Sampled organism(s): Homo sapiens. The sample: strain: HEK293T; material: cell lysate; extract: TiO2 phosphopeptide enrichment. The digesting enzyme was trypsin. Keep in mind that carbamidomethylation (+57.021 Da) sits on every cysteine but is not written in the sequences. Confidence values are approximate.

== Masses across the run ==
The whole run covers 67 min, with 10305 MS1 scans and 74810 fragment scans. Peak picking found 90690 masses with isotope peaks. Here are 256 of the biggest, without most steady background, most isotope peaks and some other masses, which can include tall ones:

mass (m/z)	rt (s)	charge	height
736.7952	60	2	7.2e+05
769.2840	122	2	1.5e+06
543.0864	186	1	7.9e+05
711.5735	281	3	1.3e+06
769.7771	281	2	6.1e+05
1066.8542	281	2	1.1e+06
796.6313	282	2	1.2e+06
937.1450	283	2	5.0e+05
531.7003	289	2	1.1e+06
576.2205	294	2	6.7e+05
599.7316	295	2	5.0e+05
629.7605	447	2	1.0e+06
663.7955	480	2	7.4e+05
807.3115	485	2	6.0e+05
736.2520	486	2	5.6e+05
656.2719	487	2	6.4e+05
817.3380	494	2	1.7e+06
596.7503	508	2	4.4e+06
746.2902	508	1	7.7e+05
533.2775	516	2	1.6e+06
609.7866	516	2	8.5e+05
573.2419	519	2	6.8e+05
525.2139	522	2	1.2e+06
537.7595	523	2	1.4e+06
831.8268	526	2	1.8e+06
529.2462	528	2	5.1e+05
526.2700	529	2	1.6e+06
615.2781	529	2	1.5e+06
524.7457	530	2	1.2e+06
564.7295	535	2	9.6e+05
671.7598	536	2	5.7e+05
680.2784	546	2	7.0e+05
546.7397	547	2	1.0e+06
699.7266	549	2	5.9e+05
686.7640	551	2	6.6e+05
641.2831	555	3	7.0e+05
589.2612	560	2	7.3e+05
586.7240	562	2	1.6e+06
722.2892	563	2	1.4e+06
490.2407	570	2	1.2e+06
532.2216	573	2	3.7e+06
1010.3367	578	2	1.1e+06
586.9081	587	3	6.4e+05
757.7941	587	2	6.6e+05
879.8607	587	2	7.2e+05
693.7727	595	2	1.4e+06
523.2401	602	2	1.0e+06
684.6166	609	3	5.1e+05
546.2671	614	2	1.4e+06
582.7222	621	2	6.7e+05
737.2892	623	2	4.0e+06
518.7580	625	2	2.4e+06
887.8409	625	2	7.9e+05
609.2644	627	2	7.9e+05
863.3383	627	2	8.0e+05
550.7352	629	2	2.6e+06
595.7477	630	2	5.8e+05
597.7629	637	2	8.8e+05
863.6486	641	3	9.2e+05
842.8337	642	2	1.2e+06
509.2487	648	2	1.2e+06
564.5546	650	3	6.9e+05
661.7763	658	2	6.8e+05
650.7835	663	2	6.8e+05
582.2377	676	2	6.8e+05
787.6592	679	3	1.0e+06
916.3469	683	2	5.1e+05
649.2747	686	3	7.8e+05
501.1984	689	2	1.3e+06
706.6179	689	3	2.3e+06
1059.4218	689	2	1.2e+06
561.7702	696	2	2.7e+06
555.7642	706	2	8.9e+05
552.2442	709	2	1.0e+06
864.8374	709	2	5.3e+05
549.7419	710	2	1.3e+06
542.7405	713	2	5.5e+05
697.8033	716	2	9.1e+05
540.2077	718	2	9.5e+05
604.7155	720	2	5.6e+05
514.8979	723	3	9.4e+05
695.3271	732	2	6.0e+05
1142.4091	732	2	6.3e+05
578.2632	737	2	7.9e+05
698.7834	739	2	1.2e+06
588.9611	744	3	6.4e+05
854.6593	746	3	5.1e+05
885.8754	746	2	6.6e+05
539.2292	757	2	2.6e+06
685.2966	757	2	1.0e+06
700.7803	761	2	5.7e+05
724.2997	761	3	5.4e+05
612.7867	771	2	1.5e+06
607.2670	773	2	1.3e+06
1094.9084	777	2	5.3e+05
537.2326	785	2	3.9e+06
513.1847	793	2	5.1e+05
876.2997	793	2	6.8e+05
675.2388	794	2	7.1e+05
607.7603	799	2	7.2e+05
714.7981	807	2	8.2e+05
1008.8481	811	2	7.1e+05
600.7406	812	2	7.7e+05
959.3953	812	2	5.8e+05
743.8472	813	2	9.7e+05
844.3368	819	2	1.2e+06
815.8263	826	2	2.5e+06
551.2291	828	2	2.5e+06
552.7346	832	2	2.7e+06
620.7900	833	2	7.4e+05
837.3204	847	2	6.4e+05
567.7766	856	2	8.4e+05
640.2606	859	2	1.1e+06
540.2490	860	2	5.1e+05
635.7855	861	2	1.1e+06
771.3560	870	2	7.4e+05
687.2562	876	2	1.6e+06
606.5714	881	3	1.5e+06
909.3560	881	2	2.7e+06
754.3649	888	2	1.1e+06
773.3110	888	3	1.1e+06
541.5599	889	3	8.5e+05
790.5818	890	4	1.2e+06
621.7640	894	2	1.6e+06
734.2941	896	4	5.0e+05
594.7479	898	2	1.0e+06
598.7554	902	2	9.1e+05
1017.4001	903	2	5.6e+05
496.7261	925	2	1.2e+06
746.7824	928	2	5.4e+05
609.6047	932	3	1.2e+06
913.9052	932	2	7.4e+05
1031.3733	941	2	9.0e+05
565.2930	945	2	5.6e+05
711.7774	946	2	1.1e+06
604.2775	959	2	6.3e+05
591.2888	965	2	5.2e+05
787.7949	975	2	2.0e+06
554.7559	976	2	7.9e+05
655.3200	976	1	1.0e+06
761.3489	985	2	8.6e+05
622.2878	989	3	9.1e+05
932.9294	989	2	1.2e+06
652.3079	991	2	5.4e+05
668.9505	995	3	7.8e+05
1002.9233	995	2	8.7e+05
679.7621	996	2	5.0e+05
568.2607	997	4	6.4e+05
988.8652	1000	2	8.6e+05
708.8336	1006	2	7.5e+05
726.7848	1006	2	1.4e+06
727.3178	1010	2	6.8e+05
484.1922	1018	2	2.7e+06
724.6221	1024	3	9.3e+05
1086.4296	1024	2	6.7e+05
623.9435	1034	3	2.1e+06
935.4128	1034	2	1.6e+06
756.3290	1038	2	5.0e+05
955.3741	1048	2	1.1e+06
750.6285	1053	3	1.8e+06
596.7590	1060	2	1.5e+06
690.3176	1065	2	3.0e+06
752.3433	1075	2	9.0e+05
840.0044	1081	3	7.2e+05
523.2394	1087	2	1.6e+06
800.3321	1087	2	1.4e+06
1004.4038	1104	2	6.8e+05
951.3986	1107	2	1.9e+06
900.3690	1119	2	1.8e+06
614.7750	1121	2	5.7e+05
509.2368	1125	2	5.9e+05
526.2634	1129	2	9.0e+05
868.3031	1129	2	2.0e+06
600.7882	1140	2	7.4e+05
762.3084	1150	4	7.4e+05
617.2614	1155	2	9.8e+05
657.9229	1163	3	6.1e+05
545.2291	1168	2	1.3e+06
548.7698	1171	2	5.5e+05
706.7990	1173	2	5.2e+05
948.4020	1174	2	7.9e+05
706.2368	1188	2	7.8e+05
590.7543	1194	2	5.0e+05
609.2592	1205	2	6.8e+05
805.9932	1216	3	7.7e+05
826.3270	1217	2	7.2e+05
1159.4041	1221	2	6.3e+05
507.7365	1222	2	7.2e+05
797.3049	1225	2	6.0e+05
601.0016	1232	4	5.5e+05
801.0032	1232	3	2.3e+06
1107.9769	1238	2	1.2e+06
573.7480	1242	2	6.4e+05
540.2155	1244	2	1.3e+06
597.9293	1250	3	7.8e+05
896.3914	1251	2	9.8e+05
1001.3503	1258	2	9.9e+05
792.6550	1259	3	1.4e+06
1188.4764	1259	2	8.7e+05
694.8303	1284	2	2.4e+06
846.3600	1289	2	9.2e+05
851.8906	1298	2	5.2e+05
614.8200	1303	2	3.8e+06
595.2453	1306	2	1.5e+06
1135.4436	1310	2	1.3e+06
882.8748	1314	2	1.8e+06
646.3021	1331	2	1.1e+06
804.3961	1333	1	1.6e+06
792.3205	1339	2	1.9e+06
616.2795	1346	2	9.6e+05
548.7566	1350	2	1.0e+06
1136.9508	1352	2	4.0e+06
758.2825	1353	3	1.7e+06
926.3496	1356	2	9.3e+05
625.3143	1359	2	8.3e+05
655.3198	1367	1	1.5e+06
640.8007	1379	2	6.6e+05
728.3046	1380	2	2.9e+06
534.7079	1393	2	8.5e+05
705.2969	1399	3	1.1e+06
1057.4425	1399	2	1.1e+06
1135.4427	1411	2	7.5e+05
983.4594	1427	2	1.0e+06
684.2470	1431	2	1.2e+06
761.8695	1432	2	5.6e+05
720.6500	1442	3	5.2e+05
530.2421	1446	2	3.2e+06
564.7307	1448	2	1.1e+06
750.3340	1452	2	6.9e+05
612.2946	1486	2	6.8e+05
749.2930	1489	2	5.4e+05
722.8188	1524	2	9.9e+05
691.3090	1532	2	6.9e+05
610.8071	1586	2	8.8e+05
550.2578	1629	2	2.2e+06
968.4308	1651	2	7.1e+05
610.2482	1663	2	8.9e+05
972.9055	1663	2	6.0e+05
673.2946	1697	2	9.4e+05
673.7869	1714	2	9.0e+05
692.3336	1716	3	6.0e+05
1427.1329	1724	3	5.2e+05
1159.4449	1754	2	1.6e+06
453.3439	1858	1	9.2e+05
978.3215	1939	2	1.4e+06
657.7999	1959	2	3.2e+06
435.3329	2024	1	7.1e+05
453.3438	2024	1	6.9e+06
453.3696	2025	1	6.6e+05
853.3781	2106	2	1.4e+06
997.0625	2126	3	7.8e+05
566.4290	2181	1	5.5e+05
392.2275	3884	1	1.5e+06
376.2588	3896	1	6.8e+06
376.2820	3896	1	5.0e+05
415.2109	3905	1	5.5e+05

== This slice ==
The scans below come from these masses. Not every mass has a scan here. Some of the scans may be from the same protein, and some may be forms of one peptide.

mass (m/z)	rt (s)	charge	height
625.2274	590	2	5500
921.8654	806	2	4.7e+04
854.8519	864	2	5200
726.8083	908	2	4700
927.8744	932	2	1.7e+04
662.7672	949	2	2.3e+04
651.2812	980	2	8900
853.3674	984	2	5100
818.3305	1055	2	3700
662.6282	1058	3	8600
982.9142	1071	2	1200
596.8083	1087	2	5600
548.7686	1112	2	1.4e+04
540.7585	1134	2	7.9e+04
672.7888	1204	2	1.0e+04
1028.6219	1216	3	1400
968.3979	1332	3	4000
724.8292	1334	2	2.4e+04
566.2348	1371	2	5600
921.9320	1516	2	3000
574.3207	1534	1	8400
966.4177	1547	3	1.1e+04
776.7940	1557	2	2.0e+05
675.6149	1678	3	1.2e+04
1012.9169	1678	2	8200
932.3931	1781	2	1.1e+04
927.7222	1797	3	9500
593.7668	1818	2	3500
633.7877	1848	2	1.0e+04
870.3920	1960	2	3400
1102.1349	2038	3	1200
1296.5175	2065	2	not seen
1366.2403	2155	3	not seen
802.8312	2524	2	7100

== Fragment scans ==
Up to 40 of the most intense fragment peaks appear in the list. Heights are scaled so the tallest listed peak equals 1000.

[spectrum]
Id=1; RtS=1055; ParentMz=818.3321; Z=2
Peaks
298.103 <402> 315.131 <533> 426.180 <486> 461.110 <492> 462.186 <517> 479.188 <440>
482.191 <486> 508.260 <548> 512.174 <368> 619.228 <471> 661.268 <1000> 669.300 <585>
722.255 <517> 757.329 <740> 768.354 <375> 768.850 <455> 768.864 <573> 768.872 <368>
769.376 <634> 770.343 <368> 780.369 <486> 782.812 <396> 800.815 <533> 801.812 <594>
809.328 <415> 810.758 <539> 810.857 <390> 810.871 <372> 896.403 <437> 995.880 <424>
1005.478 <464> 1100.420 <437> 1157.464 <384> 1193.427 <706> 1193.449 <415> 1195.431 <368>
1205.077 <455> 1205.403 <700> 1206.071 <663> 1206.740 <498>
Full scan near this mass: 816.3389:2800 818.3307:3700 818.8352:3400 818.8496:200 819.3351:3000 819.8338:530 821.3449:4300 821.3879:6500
Fragment matches:
298.103,b3-NH3+
315.131,b3+
479.188,y4+
661.268,y10++
722.255,y6-H2O+
782.812,y12++
809.328,p-H2O++
896.403,b7+
1157.464,b9+
1193.427,y9+
Peptide candidates:
  AQDKPY[+79.9663]ICTDCGK - strong, 90%

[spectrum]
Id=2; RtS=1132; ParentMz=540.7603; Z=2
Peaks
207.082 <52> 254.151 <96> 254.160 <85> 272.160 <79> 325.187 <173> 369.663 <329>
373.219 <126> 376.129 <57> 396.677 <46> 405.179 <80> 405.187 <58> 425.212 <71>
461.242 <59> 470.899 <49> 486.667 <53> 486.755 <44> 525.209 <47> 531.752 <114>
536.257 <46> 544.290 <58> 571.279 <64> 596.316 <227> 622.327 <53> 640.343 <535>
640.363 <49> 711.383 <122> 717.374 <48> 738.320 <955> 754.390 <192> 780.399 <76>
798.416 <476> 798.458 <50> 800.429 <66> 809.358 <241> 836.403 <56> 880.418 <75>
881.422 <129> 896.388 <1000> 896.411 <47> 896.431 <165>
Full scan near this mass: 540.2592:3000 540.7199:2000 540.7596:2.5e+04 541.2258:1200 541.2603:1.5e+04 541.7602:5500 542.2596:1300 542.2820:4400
Fragment matches:
254.151,b3-H2O+
272.160,b3+
325.187,b4-H2O+
369.663,y6++
373.219,y3+
405.179,y7++
531.752,p-H2O++
640.343,y6-H3PO4+
711.383,y7-H3PO4+
738.320,y6+
798.416,y8-H3PO4+
809.358,y7+
896.388,y8+
Peptide candidates:
  AISAPTS[+79.9663]PTR - strong, 85%
  AISAPT[+79.9663]SPTR - very weak, 5%
The peaks do not settle the modification site.

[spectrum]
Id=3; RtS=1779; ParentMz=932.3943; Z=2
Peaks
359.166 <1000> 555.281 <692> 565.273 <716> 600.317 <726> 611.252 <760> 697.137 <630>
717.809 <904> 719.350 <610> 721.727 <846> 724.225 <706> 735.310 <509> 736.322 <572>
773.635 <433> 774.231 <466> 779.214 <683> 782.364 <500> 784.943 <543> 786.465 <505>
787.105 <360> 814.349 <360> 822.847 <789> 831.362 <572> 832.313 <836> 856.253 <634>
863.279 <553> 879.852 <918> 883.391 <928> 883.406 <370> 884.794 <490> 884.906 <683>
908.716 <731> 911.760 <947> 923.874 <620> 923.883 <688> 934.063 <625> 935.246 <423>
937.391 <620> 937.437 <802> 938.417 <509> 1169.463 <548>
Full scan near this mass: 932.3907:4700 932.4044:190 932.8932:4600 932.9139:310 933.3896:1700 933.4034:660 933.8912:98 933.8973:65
Fragment matches:
359.166,b3+
555.281,b5+
565.273,y5+
822.847,y14-NH3++
831.362,y14++
879.852,y15-H2O++
883.406,p-H3PO4++
923.874,p-NH3++
937.437,y9+
Peptide candidates:
  SDRPVY[+79.9663]EGPSMFGGER - weak, 55%
  SDRPVYEGPS[+79.9663]MFGGER - very weak, 30%
  S[+79.9663]DRPVYEGPSMFGGER - very weak, 5%
The peaks do not settle the modification site.

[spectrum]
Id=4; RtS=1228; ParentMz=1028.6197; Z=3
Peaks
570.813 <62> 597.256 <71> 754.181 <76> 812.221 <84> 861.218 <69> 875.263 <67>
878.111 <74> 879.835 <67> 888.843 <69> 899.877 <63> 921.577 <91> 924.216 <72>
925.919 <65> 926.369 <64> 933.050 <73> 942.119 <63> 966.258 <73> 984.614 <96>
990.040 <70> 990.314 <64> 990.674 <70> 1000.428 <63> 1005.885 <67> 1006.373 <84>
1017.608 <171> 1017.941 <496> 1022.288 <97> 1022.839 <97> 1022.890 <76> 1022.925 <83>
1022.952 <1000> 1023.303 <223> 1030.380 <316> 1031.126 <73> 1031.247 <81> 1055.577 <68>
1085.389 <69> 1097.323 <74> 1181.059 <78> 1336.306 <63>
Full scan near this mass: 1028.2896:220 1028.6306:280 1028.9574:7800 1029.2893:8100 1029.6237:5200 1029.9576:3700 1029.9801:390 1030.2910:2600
Fragment matches: no assignments
Peptide candidates: none found

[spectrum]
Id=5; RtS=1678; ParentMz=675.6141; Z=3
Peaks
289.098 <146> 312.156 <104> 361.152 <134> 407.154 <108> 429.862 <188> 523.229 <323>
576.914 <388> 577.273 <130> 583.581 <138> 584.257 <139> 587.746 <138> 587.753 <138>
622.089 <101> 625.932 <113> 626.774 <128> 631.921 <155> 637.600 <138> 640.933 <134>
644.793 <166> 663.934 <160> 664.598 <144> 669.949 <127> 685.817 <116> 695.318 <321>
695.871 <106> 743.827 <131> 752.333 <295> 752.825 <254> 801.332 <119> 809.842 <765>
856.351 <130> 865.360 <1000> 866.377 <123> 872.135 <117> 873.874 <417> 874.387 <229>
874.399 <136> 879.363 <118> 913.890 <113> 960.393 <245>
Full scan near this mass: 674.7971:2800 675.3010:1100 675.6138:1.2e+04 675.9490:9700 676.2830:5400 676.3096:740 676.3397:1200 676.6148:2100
Fragment matches:
407.154,b3+
523.229,y7++
587.746,y8++
669.949,p-NH3+++
685.817,y10-H2O++
743.827,y11-NH3++
752.333,y11++
801.332,y12-NH3++
809.842,y12++
865.360,y13-NH3++
873.874,y13++
Peptide candidates:
  DYQDDTLELY[+79.9663]NREDR - strong, 90%

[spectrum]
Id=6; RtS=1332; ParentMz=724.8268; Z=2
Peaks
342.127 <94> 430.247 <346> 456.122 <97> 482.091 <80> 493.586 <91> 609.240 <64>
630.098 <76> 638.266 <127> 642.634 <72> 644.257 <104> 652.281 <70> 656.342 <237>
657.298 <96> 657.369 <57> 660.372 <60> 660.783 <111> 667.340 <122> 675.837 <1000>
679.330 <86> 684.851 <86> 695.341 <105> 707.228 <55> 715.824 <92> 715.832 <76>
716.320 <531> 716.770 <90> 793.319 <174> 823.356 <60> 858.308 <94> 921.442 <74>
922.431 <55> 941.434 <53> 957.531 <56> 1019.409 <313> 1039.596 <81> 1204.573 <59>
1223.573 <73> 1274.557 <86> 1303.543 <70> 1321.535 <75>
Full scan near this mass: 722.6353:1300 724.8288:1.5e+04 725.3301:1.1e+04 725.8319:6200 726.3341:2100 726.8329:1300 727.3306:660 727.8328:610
Fragment matches:
430.247,y3+
656.342,y5+
660.783,y11++
675.837,p-H3PO4++
695.341,b7-H3PO4+
707.228,internal-PSES[+79.9663]PE
715.824,p-H2O++
716.320,p-NH3++
793.319,b7+
921.442,b9-H3PO4+
941.434,y8-H3PO4+
1019.409,b9+
1204.573,b11-H3PO4+
1303.543,y11-NH3+
Peptide candidates:
  KPSPSES[+79.9663]PEPWK - weak, 45%
  KPSPS[+79.9663]ESPEPWK - very weak, 20%
  KPS[+79.9663]PSESPEPWK - very weak, 20%
The peaks do not settle the modification site.

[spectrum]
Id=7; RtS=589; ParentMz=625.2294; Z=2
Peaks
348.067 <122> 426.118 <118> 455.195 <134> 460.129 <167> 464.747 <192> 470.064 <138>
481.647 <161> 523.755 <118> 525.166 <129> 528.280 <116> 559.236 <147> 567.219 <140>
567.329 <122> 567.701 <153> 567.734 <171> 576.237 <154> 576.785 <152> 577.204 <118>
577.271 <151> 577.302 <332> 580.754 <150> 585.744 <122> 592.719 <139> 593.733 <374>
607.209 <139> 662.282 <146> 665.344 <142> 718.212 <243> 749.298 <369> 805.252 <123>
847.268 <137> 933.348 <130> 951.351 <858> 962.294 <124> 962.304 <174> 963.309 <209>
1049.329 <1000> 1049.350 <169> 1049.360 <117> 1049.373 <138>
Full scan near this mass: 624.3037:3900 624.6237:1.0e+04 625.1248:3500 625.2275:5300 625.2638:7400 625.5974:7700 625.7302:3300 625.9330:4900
Fragment matches:
481.647,y8++
525.166,y9++
576.237,p-H3PO4++
749.298,y7-H3PO4+
847.268,y7+
951.351,y9-H3PO4+
962.294,y8+
1049.329,y9+
Peptide candidates:
  SLSDSESDDS[+79.9663]K - weak, 45%
  SLSDSES[+79.9663]DDSK - very weak, 30%
  SLSDS[+79.9663]ESDDSK - very weak, 15%
The peaks do not settle the modification site.

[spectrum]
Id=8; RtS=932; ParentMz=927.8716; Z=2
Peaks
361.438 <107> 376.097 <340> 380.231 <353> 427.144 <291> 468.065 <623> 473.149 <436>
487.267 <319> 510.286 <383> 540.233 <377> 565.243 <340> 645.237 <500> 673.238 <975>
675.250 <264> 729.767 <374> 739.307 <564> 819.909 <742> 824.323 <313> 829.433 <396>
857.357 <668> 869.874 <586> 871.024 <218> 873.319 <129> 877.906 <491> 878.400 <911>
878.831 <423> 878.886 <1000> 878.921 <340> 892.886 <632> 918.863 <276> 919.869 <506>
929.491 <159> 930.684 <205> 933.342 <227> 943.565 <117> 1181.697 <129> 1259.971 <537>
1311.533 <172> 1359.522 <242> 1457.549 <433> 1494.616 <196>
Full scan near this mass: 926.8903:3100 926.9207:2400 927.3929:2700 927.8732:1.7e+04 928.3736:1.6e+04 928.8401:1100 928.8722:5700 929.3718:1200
Fragment matches:
376.097,b3+
380.231,y4-H2O+
473.149,b4+
565.243,y5+
645.237,a6+
673.238,b6+
739.307,y7+
878.886,p-H3PO4++
918.863,p-H2O++
1311.533,y13+
1359.522,b14-H3PO4+
Peptide candidates:
  AHS[+79.9663]PAEGASVESSS[+79.9663]PGPK - weak, 55%
  AHS[+79.9663]PAEGAS[+79.9663]VESSSPGPK - very weak, 10%
  AHS[+79.9663]PAEGASVES[+79.9663]SSPGPK - very weak, 10%
  AHS[+79.9663]PAEGASVESS[+79.9663]SPGPK - very weak, 10%
The peaks do not settle the modification site.

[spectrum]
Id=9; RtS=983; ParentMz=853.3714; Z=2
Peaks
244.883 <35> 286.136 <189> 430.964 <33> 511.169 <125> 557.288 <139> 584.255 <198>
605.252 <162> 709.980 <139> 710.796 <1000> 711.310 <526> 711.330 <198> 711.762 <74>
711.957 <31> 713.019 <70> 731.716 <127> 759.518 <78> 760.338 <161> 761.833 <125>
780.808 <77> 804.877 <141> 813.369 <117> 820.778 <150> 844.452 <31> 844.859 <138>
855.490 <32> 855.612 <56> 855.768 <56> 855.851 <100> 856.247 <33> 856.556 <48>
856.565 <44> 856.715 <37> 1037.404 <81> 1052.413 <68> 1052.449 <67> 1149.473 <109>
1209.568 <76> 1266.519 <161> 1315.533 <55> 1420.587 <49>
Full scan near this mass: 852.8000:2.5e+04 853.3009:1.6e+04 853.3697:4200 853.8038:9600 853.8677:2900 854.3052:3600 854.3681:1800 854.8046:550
Fragment matches:
286.136,b3+
557.288,y5+
605.252,y11++
710.796,y14++
760.338,y15++
844.859,p-NH3++
1266.519,y12+
1315.533,b14-H2O+
1420.587,y14+
Peptide candidates:
  GEVPGGSAHY[+79.9663]GGPSPEK - moderate, 75%
  GEVPGGS[+79.9663]AHYGGPSPEK - very weak, 5%
The peaks do not settle the modification site.

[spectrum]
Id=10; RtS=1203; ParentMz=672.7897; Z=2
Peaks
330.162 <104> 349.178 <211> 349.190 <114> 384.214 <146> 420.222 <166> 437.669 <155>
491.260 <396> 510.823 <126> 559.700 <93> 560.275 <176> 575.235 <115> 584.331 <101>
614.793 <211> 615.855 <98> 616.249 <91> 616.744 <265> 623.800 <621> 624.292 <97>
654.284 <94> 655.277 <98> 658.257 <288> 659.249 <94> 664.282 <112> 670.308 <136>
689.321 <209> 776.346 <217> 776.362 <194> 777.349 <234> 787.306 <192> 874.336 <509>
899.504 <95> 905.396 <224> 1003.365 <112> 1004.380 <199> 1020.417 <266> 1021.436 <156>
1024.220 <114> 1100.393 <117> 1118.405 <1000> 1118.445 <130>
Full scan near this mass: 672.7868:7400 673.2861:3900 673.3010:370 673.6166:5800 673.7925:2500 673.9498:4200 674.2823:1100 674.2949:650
Fragment matches:
420.222,y4+
437.669,y8++
491.260,y5+
559.700,y10++
560.275,y6-H3PO4+
616.249,y11++
623.800,p-H3PO4++
658.257,y6+
664.282,p-NH3++
689.321,y7-H3PO4+
787.306,y7+
874.336,y8+
905.396,y9-H3PO4+
1003.365,y9+
1020.417,y10-H3PO4+
1100.393,y10-H2O+
1118.405,y10+
Peptide candidates:
  LLDESES[+79.9663]AASSR - very strong, 98%

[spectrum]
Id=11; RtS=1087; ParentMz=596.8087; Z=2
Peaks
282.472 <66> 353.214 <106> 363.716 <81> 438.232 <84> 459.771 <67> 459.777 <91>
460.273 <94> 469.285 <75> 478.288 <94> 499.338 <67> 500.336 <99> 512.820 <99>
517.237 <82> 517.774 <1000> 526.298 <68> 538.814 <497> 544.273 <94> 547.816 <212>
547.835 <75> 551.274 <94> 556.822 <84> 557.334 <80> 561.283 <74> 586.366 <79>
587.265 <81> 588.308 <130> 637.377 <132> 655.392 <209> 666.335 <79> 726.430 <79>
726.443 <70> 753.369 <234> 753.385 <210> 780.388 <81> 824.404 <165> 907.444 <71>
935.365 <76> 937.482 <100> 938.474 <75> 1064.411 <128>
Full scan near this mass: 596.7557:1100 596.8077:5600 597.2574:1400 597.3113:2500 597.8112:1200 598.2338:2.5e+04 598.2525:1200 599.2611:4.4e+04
Fragment matches:
363.716,y7-H3PO4++
499.338,y4+
517.774,y9++
547.816,p-H3PO4++
561.283,y10++
655.392,y6-H3PO4+
666.335,y5+
726.430,y7-H3PO4+
753.369,y6+
824.404,y7+
937.482,y8+
Peptide candidates:
  ASPLASS[+79.9663]PVRK - moderate, 70%
  ASPLAS[+79.9663]SPVRK - very weak, 25%
The peaks do not settle the modification site.

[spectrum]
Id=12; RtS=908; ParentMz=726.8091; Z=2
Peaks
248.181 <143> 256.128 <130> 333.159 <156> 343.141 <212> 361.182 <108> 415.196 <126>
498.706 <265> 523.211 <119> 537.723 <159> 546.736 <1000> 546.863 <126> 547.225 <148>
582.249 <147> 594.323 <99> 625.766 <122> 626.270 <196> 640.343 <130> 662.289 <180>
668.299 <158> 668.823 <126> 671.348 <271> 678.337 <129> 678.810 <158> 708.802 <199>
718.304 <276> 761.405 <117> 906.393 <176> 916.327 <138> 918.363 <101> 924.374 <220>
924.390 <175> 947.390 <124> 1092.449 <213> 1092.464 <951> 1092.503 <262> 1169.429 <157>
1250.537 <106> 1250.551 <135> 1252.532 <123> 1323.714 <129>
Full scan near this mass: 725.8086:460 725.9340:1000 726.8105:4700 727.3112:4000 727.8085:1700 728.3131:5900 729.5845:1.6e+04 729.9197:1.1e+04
Fragment matches:
256.128,internal-SAP
343.141,b4-H2O+
537.723,y10-H2O++
546.736,y10++
582.249,y11++
625.766,y12++
718.304,p-NH3++
916.327,b9+
924.374,y8+
1092.464,y10+
1250.537,y12+
Peptide candidates:
  MASAPASY[+79.9663]GSTTTK - moderate, 70%

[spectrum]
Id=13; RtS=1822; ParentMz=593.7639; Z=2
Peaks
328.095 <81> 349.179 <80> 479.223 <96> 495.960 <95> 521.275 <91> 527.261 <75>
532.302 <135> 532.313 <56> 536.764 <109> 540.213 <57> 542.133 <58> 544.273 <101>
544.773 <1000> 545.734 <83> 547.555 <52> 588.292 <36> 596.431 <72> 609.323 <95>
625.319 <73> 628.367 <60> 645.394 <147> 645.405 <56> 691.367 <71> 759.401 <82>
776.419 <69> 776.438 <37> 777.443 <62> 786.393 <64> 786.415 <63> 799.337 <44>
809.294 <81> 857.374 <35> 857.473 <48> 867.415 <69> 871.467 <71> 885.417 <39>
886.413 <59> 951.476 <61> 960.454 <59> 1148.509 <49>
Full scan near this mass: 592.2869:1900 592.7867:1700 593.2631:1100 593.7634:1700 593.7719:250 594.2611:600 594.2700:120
Fragment matches:
532.313,y5+
542.133,b4+
544.773,p-H3PO4++
628.367,y6-NH3+
645.394,y6+
759.401,y7-NH3+
776.438,y7+
885.417,b8-H3PO4+
Peptide candidates:
  S[+79.9663]NEMITNLGK - strong, 90%

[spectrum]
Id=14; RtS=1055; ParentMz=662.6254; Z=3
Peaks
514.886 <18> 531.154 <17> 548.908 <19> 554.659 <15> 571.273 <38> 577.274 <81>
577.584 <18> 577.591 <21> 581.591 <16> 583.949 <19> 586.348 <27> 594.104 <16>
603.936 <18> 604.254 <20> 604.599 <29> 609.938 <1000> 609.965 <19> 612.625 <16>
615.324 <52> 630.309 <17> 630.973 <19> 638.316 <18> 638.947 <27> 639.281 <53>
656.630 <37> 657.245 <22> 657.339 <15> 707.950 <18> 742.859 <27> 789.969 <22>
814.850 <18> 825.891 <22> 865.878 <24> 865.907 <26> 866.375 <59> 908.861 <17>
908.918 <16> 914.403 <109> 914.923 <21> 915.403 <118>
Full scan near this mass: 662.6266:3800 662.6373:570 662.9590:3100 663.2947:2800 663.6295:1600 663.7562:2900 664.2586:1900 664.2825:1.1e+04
Fragment matches:
577.584,y16+++
586.348,y6+
609.938,y17+++
615.324,y12++
638.947,y18+++
639.281,y18+++ isotope
656.630,p-H2O+++
657.245,b12++
865.878,y16++
908.918,y18-H3PO4++
914.403,y17++
Peptide candidates:
  ASPSCSS[+79.9663]PTRDSSGVPVSK - weak, 45%
  ASPSCS[+79.9663]SPTRDSSGVPVSK - very weak, 15%
  ASPS[+79.9663]CSSPTRDSSGVPVSK - very weak, 15%
  AS[+79.9663]PSCSSPTRDSSGVPVSK - very weak, 10%
The peaks do not settle the modification site.

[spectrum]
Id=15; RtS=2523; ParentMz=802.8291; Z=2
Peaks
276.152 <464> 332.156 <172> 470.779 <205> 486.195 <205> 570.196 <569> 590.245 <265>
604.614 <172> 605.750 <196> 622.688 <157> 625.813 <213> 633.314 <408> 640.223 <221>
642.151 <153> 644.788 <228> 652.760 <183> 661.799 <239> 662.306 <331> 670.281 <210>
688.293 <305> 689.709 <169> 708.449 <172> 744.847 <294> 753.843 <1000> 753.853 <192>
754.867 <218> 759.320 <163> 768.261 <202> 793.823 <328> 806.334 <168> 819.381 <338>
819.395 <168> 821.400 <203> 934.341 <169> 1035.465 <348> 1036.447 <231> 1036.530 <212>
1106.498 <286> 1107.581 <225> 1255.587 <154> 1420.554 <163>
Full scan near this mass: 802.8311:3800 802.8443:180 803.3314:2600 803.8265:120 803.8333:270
Fragment matches:
276.152,y2+
570.196,b5+
633.314,y5+
661.799,y11-H3PO4++
662.306,y11-H3PO4++ isotope
688.293,b7-H3PO4+
753.843,p-H3PO4++
759.320,y12++
768.261,b7-H2O+
793.823,p-H2O++
819.395,y6+
1035.465,y8+
1106.498,y9+
1420.554,y11+
Peptide candidates:
  SPS[+79.9663]FASEWDEIEK - strong, 85%
  S[+79.9663]PSFASEWDEIEK - very weak, 10%
The peaks do not settle the modification site.

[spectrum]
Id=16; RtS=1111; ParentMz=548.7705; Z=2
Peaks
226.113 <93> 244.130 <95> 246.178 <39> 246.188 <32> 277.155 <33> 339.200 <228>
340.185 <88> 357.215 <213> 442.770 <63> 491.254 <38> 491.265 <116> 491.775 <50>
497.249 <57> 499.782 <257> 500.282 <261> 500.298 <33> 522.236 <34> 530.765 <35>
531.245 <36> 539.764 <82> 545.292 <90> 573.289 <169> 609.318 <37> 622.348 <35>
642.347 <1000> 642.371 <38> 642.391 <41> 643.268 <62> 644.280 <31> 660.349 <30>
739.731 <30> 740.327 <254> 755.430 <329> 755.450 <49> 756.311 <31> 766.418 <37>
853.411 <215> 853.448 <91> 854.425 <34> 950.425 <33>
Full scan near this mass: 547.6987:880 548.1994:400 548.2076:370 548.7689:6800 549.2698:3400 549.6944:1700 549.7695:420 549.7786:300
Fragment matches:
244.130,b2+
246.178,y2+
339.200,b3-H2O+
340.185,b3-NH3+
357.215,b3+
491.254,y8++
499.782,p-H3PO4++
500.282,p-H3PO4++ isotope
539.764,p-H2O++
545.292,y5-H3PO4+
642.347,y6-H3PO4+
643.268,y5+
740.327,y6+
755.430,y7-H3PO4+
853.411,y7+
950.425,b8+
Peptide candidates:
  DKLPS[+79.9663]TEVK - weak, 60%
  DKLPST[+79.9663]EVK - very weak, 35%
The peaks do not settle the modification site.

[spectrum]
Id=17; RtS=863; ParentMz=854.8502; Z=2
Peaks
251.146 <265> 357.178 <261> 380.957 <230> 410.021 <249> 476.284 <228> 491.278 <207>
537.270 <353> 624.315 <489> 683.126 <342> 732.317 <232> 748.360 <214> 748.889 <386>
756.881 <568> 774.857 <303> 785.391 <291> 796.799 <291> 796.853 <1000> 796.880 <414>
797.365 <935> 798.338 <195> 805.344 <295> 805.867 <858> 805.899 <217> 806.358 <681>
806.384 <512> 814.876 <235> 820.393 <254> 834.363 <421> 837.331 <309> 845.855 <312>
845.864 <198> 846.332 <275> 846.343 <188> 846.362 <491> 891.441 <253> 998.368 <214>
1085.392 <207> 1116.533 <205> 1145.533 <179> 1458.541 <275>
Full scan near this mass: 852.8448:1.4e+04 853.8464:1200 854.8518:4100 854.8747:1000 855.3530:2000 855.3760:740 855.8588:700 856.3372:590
Fragment matches:
251.146,b2+
476.284,y4+
537.270,b5+
624.315,b6+
805.867,p-H3PO4++
845.855,p-H2O++
846.332,p-NH3++
998.368,y8+
1085.392,y9+
1458.541,y13+
Peptide candidates:
  LHQSASSSTS[+79.9663]S[+79.9663]LSTR - very weak, 25%
  LHQSASSS[+79.9663]TSS[+79.9663]LSTR - very weak, 15%
  LHQSASSST[+79.9663]SS[+79.9663]LSTR - very weak, 10%
  LHQSASS[+79.9663]STSS[+79.9663]LSTR - very weak, 5%
The peaks do not settle the modification site.

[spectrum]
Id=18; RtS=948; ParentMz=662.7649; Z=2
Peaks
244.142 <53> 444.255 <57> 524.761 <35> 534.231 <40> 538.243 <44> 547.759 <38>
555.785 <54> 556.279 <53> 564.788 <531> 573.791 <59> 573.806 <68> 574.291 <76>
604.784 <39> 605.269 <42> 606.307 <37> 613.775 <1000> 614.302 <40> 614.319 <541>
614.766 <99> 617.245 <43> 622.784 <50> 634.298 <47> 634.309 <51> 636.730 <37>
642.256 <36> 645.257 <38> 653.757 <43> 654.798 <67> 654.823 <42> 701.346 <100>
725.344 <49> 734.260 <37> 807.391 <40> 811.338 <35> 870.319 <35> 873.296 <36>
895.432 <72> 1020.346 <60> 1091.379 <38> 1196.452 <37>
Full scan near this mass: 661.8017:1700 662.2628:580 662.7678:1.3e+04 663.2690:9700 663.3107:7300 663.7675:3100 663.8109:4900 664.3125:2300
Fragment matches:
244.142,b2+
613.775,p-H3PO4++
634.309,y6+
653.757,p-H2O++
870.319,y8-H3PO4+
873.296,b7-H2O+
1020.346,b8+
1091.379,b9+
Peptide candidates:
  SRLS[+79.9663]S[+79.9663]AEEASK - weak, 60%
  SRLSS[+79.9663]AEEAS[+79.9663]K - very weak, 15%
  S[+79.9663]RLSS[+79.9663]AEEASK - very weak, 10%
  S[+79.9663]RLS[+79.9663]SAEEASK - very weak, 10%
The peaks do not settle the modification site.

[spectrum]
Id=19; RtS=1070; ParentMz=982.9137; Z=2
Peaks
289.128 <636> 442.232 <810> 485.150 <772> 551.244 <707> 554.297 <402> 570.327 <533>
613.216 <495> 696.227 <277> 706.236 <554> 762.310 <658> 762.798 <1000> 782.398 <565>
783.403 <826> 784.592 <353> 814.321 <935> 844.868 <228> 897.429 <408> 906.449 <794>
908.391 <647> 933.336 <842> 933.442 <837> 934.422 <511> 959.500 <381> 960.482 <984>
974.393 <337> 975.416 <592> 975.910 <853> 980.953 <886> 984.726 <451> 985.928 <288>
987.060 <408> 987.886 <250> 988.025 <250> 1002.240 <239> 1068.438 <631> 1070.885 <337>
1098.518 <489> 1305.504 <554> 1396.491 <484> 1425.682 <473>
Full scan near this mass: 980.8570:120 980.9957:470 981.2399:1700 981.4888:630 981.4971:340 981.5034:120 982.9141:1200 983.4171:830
Fragment matches:
442.232,b4+
570.327,b5+
706.236,y4+
762.310,y11++
782.398,b7+
897.429,b8+
974.393,p-NH3++
Peptide candidates:
  ALEQKPDDAQYY[+79.9663]CQR - moderate, 75%
  ALEQKPDDAQY[+79.9663]YCQR - very weak, 15%
The peaks do not settle the modification site.

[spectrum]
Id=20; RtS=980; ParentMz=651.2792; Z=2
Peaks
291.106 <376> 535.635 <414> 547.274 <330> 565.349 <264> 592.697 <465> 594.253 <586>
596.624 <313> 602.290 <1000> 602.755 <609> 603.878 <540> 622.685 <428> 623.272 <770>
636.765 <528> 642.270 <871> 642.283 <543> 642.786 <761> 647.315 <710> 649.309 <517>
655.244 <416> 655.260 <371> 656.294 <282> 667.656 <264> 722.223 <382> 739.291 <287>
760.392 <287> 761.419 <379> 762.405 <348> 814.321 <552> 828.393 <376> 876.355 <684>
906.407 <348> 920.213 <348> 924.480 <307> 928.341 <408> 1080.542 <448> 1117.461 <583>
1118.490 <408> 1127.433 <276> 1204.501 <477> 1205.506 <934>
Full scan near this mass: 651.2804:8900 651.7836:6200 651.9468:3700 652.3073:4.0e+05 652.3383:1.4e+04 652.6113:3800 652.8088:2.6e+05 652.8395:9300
Fragment matches:
602.290,p-H3PO4++
602.755,y11++
642.270,p-H2O++
647.315,y6+
655.244,b6+
760.392,y7+
928.341,b9+
1117.461,y10+
1127.433,b11+
1204.501,y11+
Peptide candidates:
  PSGGY[+79.9663]ITGDQAR - very strong, 99%

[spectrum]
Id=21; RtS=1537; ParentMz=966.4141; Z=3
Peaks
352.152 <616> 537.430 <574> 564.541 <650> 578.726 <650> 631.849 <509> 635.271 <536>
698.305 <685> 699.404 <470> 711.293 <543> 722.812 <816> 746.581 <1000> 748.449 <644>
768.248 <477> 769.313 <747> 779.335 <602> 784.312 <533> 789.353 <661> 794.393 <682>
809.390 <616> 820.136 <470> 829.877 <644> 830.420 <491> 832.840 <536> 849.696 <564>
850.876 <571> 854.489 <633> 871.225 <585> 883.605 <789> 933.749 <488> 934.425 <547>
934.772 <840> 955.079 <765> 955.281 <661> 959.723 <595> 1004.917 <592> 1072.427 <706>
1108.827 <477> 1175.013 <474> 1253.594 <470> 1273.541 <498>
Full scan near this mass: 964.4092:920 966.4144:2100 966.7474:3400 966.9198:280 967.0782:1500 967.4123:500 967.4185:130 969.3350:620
Fragment matches:
352.152,b3+
578.726,y10-H2O++
789.353,b15-H2O++
933.749,p-H3PO4+++
1004.917,y18-H2O++
1273.541,y23++
Peptide candidates:
  YSTPTYTGGQSESHVQSAS[+79.9663]EDTVTER - very weak, 20%
  YSTPTYTGGQSESHVQS[+79.9663]ASEDTVTER - very weak, 20%
  YSTPTY[+79.9663]TGGQSESHVQSASEDTVTER - very weak, 10%
The peaks do not settle the modification site.

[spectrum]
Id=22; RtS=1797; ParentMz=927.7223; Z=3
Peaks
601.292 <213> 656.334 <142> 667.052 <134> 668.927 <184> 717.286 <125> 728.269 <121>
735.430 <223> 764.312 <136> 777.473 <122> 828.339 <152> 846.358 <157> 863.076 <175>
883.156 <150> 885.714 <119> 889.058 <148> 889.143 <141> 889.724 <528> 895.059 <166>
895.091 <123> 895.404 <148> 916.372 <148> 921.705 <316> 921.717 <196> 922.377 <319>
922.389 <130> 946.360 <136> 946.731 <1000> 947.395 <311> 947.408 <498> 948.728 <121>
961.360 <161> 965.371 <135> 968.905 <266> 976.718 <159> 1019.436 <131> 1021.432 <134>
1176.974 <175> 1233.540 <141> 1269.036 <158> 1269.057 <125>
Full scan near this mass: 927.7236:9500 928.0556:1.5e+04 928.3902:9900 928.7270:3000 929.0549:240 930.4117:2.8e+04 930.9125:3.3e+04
Fragment matches: no assignments
Peptide candidates: unidentified

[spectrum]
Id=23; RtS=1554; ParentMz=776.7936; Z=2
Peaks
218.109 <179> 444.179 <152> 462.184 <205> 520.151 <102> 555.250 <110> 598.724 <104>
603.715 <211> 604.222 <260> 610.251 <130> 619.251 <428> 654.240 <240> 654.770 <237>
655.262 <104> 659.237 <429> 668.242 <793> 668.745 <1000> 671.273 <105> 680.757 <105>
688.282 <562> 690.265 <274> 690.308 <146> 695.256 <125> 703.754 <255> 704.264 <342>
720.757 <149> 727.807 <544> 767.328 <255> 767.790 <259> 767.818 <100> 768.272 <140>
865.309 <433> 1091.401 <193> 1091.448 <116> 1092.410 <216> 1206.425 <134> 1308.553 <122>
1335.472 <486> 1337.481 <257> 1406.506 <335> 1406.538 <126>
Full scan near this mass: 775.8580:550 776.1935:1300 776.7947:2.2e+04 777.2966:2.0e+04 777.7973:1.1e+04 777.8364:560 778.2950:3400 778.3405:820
Fragment matches:
444.179,y4-H2O+
462.184,y4+
603.715,b9++
604.222,b9++ isotope
619.251,b10-H3PO4++
654.770,b11-H3PO4++
659.237,b10-H2O++
668.242,b10++
668.745,b10++ isotope
671.273,y11-H3PO4++
688.282,y6+
703.754,b11++
727.807,p-H3PO4++
767.328,b6-H3PO4+
767.790,p-H2O++
768.272,p-NH3++
865.309,b6+
1091.401,b8+
1092.410,b8+ isotope
1206.425,b9+
1308.553,b11-H3PO4+
1335.472,b10+
1406.506,b11+
Peptide candidates:
  LTWHS[+79.9663]CPEDEAQ - moderate, 65%
  LT[+79.9663]WHSCPEDEAQ - very weak, 30%
The peaks do not settle the modification site.

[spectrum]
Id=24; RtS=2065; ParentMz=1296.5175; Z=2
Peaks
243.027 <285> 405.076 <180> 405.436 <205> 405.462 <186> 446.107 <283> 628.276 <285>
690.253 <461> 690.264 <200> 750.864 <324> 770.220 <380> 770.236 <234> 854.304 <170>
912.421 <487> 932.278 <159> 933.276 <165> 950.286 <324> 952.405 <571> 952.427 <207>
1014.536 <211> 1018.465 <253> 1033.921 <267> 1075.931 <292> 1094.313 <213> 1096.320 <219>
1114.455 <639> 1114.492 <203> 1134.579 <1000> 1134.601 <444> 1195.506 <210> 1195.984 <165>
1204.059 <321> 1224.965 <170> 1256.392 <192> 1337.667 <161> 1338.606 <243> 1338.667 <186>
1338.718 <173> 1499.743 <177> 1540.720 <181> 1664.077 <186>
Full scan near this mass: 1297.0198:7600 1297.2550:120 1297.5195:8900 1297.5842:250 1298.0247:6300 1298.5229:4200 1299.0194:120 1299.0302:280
Fragment matches: no assignments
Peptide candidates: unknown

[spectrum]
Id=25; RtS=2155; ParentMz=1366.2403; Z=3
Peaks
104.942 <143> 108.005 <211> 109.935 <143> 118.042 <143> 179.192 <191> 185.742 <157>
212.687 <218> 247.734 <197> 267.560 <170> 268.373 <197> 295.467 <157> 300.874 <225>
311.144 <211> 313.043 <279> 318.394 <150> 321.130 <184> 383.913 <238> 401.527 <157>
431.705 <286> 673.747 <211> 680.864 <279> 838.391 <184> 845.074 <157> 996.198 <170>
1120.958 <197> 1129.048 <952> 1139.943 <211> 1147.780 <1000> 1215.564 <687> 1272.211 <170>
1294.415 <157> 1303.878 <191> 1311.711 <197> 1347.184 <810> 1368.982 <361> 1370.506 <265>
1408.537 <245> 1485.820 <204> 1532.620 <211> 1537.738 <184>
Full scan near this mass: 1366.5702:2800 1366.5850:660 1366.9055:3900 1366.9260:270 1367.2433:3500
Fragment matches: no assignments
Peptide candidates: no confident match

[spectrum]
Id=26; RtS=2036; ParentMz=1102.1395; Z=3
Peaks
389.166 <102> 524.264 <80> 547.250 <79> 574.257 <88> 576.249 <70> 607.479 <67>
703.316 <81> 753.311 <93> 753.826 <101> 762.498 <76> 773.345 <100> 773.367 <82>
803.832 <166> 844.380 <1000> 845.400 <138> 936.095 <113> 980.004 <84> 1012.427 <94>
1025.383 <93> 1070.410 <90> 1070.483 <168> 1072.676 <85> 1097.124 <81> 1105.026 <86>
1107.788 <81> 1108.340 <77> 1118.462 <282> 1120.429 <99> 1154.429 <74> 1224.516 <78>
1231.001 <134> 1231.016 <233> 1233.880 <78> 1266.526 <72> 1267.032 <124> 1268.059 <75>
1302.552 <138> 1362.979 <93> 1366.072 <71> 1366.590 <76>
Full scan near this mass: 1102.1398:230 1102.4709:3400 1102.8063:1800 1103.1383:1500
Fragment matches:
524.264,y3+
574.257,b5+
753.311,y10++
773.345,b7+
803.832,y11++
844.380,b8+
1070.483,b10+
1231.016,y19++
1266.526,y20++
1267.032,y20++ isotope
1366.072,y22++
Peptide candidates:
  STEQQQAAPEPDPSTMTPQEQQQY[+79.9663]WYR - moderate, 80%
  STEQQQAAPEPDPSTMTPQEQQQYWY[+79.9663]R - very weak, 5%
The peaks do not settle the modification site.

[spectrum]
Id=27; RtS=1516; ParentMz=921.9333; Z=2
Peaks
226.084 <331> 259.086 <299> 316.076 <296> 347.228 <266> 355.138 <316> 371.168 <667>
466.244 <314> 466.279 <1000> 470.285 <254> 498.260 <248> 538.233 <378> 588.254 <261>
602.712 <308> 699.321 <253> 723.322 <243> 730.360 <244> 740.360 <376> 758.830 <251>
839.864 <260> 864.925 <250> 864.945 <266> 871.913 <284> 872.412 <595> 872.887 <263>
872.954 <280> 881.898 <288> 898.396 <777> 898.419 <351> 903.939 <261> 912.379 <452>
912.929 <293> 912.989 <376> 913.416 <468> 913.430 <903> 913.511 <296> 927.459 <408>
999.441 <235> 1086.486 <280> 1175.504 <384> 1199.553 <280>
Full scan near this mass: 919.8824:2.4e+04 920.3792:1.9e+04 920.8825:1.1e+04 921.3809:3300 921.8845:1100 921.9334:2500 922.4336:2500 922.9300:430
Fragment matches:
226.084,b2-NH3+
347.228,y3+
371.168,b3+
740.360,b7-NH3+
872.954,p-H3PO4++
898.396,y8+
912.929,p-H2O++
913.416,p-NH3++
927.459,b9-H2O+
999.441,y9+
1086.486,y10+
1199.553,y11+
Peptide candidates:
  QNQTTAISTPASS[+79.9663]EISK - weak, 45%
  QNQTTAISTPAS[+79.9663]SEISK - very weak, 30%
  QNQTTAISTPASSEIS[+79.9663]K - very weak, 15%
The peaks do not settle the modification site.

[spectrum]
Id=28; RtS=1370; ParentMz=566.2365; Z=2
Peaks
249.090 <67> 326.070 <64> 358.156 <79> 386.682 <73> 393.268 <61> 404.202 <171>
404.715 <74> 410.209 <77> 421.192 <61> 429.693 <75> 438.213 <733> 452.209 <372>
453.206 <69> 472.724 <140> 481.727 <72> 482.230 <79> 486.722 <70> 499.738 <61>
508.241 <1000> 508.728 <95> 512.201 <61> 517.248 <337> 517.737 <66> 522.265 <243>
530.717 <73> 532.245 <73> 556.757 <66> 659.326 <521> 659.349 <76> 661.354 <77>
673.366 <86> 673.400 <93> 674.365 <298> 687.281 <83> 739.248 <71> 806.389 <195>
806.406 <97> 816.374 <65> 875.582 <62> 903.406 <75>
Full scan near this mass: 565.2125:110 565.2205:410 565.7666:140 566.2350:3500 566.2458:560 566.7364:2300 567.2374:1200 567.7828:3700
Fragment matches:
326.070,b3+
438.213,y7-H3PO4++
481.727,y8-H3PO4++
482.230,y8-H3PO4++ isotope
517.248,p-H3PO4++
522.265,y4+
530.717,y8++
659.326,y5+
739.248,b6+
806.389,y6+
Peptide candidates:
  ASS[+79.9663]FHEFAR - strong, 85%
  AS[+79.9663]SFHEFAR - very weak, 10%
The peaks do not settle the modification site.

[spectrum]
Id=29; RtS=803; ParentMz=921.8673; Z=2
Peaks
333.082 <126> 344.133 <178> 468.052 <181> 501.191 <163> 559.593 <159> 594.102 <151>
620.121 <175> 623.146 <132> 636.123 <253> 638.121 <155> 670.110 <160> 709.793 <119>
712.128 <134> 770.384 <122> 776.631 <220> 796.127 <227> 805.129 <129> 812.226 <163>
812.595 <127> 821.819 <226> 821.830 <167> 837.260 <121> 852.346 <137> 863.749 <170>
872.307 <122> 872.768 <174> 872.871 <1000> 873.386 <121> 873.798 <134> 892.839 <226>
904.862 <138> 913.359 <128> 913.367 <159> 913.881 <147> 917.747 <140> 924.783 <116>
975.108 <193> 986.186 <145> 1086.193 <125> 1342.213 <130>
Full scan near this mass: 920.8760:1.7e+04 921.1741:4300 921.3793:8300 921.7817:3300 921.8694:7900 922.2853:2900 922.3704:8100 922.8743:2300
Fragment matches:
501.191,b5+
821.819,y13++
872.871,p-H3PO4++
913.359,p-NH3++
Peptide candidates:
  AENGERS[+79.9663]DLEEDNER - weak, 60%

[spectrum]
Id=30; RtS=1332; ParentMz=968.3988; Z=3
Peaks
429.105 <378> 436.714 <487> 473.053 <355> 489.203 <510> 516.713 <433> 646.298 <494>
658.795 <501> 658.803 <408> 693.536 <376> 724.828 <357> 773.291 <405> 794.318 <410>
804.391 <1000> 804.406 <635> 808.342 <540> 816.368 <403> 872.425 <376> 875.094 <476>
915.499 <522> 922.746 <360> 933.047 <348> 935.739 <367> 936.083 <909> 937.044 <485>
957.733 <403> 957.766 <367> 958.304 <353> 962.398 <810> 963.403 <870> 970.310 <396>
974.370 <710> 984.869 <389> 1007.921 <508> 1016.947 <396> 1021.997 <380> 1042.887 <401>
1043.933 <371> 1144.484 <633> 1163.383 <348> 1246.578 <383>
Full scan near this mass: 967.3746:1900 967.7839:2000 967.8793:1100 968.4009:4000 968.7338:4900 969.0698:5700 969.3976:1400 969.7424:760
Fragment matches:
489.203,b4+
935.739,p-H3PO4+++
962.398,p-H2O+++
Peptide candidates:
  MEIDESNAGSSKEEAGETS[+79.9663]PADESGAPK - weak, 40%
  MEIDESNAGSSKEEAGET[+79.9663]SPADESGAPK - very weak, 10%
  MEIDESNAGSSKEEAGETSPADES[+79.9663]GAPK - very weak, 5%
The peaks do not settle the modification site.

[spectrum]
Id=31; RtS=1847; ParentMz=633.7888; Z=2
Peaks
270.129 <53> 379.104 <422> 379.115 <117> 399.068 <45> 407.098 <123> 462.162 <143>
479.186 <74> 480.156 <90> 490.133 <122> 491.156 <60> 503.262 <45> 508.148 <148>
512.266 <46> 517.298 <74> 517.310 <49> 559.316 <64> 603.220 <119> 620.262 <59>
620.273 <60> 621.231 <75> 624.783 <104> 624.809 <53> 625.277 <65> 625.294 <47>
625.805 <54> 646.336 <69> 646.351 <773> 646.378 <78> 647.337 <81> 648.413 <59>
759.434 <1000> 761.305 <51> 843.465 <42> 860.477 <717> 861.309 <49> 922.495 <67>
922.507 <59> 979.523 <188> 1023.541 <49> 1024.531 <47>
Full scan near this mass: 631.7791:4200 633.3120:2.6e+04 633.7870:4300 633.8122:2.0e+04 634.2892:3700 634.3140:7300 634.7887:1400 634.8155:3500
Fragment matches:
379.104,a2+
407.098,b2+
480.156,a3+
490.133,b3-H2O+
503.262,y8-H2O++
508.148,b3+
512.266,y8++
517.298,y4+
603.220,b4-H2O+
621.231,b4+
624.783,p-H2O++
625.277,p-NH3++
646.336,y5+
759.434,y6+
860.477,y7+
861.309,b6-H2O+
1023.541,y8+
Peptide candidates:
  Y[+79.9663]YTLEEIQK - strong, 95%
  YY[+79.9663]TLEEIQK - very weak, 5%
The peaks do not settle the modification site.
Looks chimeric with: DGNGYISAAELR, charge 2, m/z 633.31; its peaks: y5+ 559.316, y6+ 646.351, y8+ 922.495, y9+ 979.523

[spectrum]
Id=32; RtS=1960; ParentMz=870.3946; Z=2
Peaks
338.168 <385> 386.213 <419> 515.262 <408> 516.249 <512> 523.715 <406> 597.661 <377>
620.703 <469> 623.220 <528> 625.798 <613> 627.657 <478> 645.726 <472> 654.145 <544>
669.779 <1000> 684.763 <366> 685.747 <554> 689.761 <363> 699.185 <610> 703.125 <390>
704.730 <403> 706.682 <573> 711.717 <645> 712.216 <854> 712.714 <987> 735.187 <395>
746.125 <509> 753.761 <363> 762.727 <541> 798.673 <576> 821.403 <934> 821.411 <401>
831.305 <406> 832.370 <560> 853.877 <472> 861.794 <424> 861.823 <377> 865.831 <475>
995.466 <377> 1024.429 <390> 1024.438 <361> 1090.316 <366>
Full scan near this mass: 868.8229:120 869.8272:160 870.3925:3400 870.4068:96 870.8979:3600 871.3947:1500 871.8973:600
Fragment matches:
516.249,y8++
821.403,p-H3PO4++
1024.429,b8+
Peptide candidates:
  TRNS[+79.9663]GIWESPELDR - very weak, 30%
  T[+79.9663]RNSGIWESPELDR - very weak, 20%
  TRNSGIWES[+79.9663]PELDR - very weak, 10%
The peaks do not settle the modification site.

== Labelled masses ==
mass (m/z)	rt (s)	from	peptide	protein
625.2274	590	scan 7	SLSDSESDDS[+79.9663]K (site uncertain)	CBX3
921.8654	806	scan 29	AENGERS[+79.9663]DLEEDNER (uncertain)	ZC3H15, if the peptide is right
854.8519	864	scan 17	LHQSASSSTS[+79.9663]S[+79.9663]LSTR (only a guess)	ARHGEF11, if the peptide is right
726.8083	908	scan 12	MASAPASY[+79.9663]GSTTTK (uncertain)	SCFD1, if the peptide is right
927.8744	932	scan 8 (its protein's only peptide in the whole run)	AHS[+79.9663]PAEGASVESSS[+79.9663]PGPK (site uncertain)	FLCN (rests on one peptide)
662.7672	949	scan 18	SRLS[+79.9663]S[+79.9663]AEEASK (site uncertain)	FRA10AC1
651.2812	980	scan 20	PSGGY[+79.9663]ITGDQAR	ITSN2
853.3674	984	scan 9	GEVPGGSAHY[+79.9663]GGPSPEK (uncertain)	RECQL5, if the peptide is right
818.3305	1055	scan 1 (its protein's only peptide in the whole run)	AQDKPY[+79.9663]ICTDCGK	ZNF48 (rests on one peptide)
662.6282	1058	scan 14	ASPSCSS[+79.9663]PTRDSSGVPVSK (site uncertain)	NOPCHAP1
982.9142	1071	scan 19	ALEQKPDDAQYY[+79.9663]CQR (site uncertain)	SUGT1
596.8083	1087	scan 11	ASPLASS[+79.9663]PVRK (site uncertain)	RANBP2 (or a close relative)
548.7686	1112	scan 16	DKLPS[+79.9663]TEVK (site uncertain)	a variant or close relative of NFKB2
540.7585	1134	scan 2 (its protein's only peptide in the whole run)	AISAPTS[+79.9663]PTR (site uncertain)	MIEF1 (rests on one peptide)
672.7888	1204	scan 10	LLDESES[+79.9663]AASSR	MIER1
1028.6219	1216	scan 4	unknown	-
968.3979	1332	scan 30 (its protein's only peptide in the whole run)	MEIDESNAGSSKEEAGETS[+79.9663]PADESGAPK (only a guess)	ZHX1, if the peptide is right (rests on one peptide)
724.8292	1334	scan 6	KPSPSES[+79.9663]PEPWK (site uncertain)	CHAMP1
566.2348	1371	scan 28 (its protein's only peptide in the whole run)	ASS[+79.9663]FHEFAR (site uncertain)	TBC1D22B (rests on one peptide)
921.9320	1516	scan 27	QNQTTAISTPASS[+79.9663]EISK (site uncertain)	RANBP2
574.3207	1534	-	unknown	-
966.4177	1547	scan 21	YSTPTYTGGQSESHVQSAS[+79.9663]EDTVTER (only a guess)	TRMT1L, if the peptide is right
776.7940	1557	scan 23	LTWHS[+79.9663]CPEDEAQ (site uncertain)	CBX3
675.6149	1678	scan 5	DYQDDTLELY[+79.9663]NREDR	YLPM1
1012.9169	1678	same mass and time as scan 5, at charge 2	DYQDDTLELY[+79.9663]NREDR	YLPM1
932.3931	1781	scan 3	SDRPVY[+79.9663]EGPSMFGGER (site uncertain)	YLPM1
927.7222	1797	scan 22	unknown	-
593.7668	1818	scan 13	S[+79.9663]NEMITNLGK	TRMT1L
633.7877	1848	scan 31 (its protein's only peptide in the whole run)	Y[+79.9663]YTLEEIQK (site uncertain)	CYB5A (rests on one peptide)
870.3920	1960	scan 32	TRNS[+79.9663]GIWESPELDR (only a guess)	ARHGEF11, if the peptide is right
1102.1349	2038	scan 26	STEQQQAAPEPDPSTMTPQEQQQY[+79.9663]WYR (site uncertain)	YLPM1
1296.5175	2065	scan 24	unknown	-
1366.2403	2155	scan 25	unknown	-
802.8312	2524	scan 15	SPS[+79.9663]FASEWDEIEK (site uncertain)	ANKS1A

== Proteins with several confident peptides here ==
- Scans 3, 5 and 26: 3 peptides of YLP motif-containing protein 1 (YLPM1, P49750). These scans cover residues 273-299, 1233-1247 and 1770-1785 of its 2146 residues.
- Scans 7 and 23: 2 peptides of Chromobox protein homolog 3 (CBX3, Q13185). These scans cover residues 93-103 and 172-183 of its 183 residues.
- Scans 11 and 27: 2 peptides of E3 SUMO-protein ligase RanBP2 (RANBP2, P49792). These scans cover residues 1753-1769 and 2245-2255 of its 3224 residues. 1 of the peptides could also come from a close relative.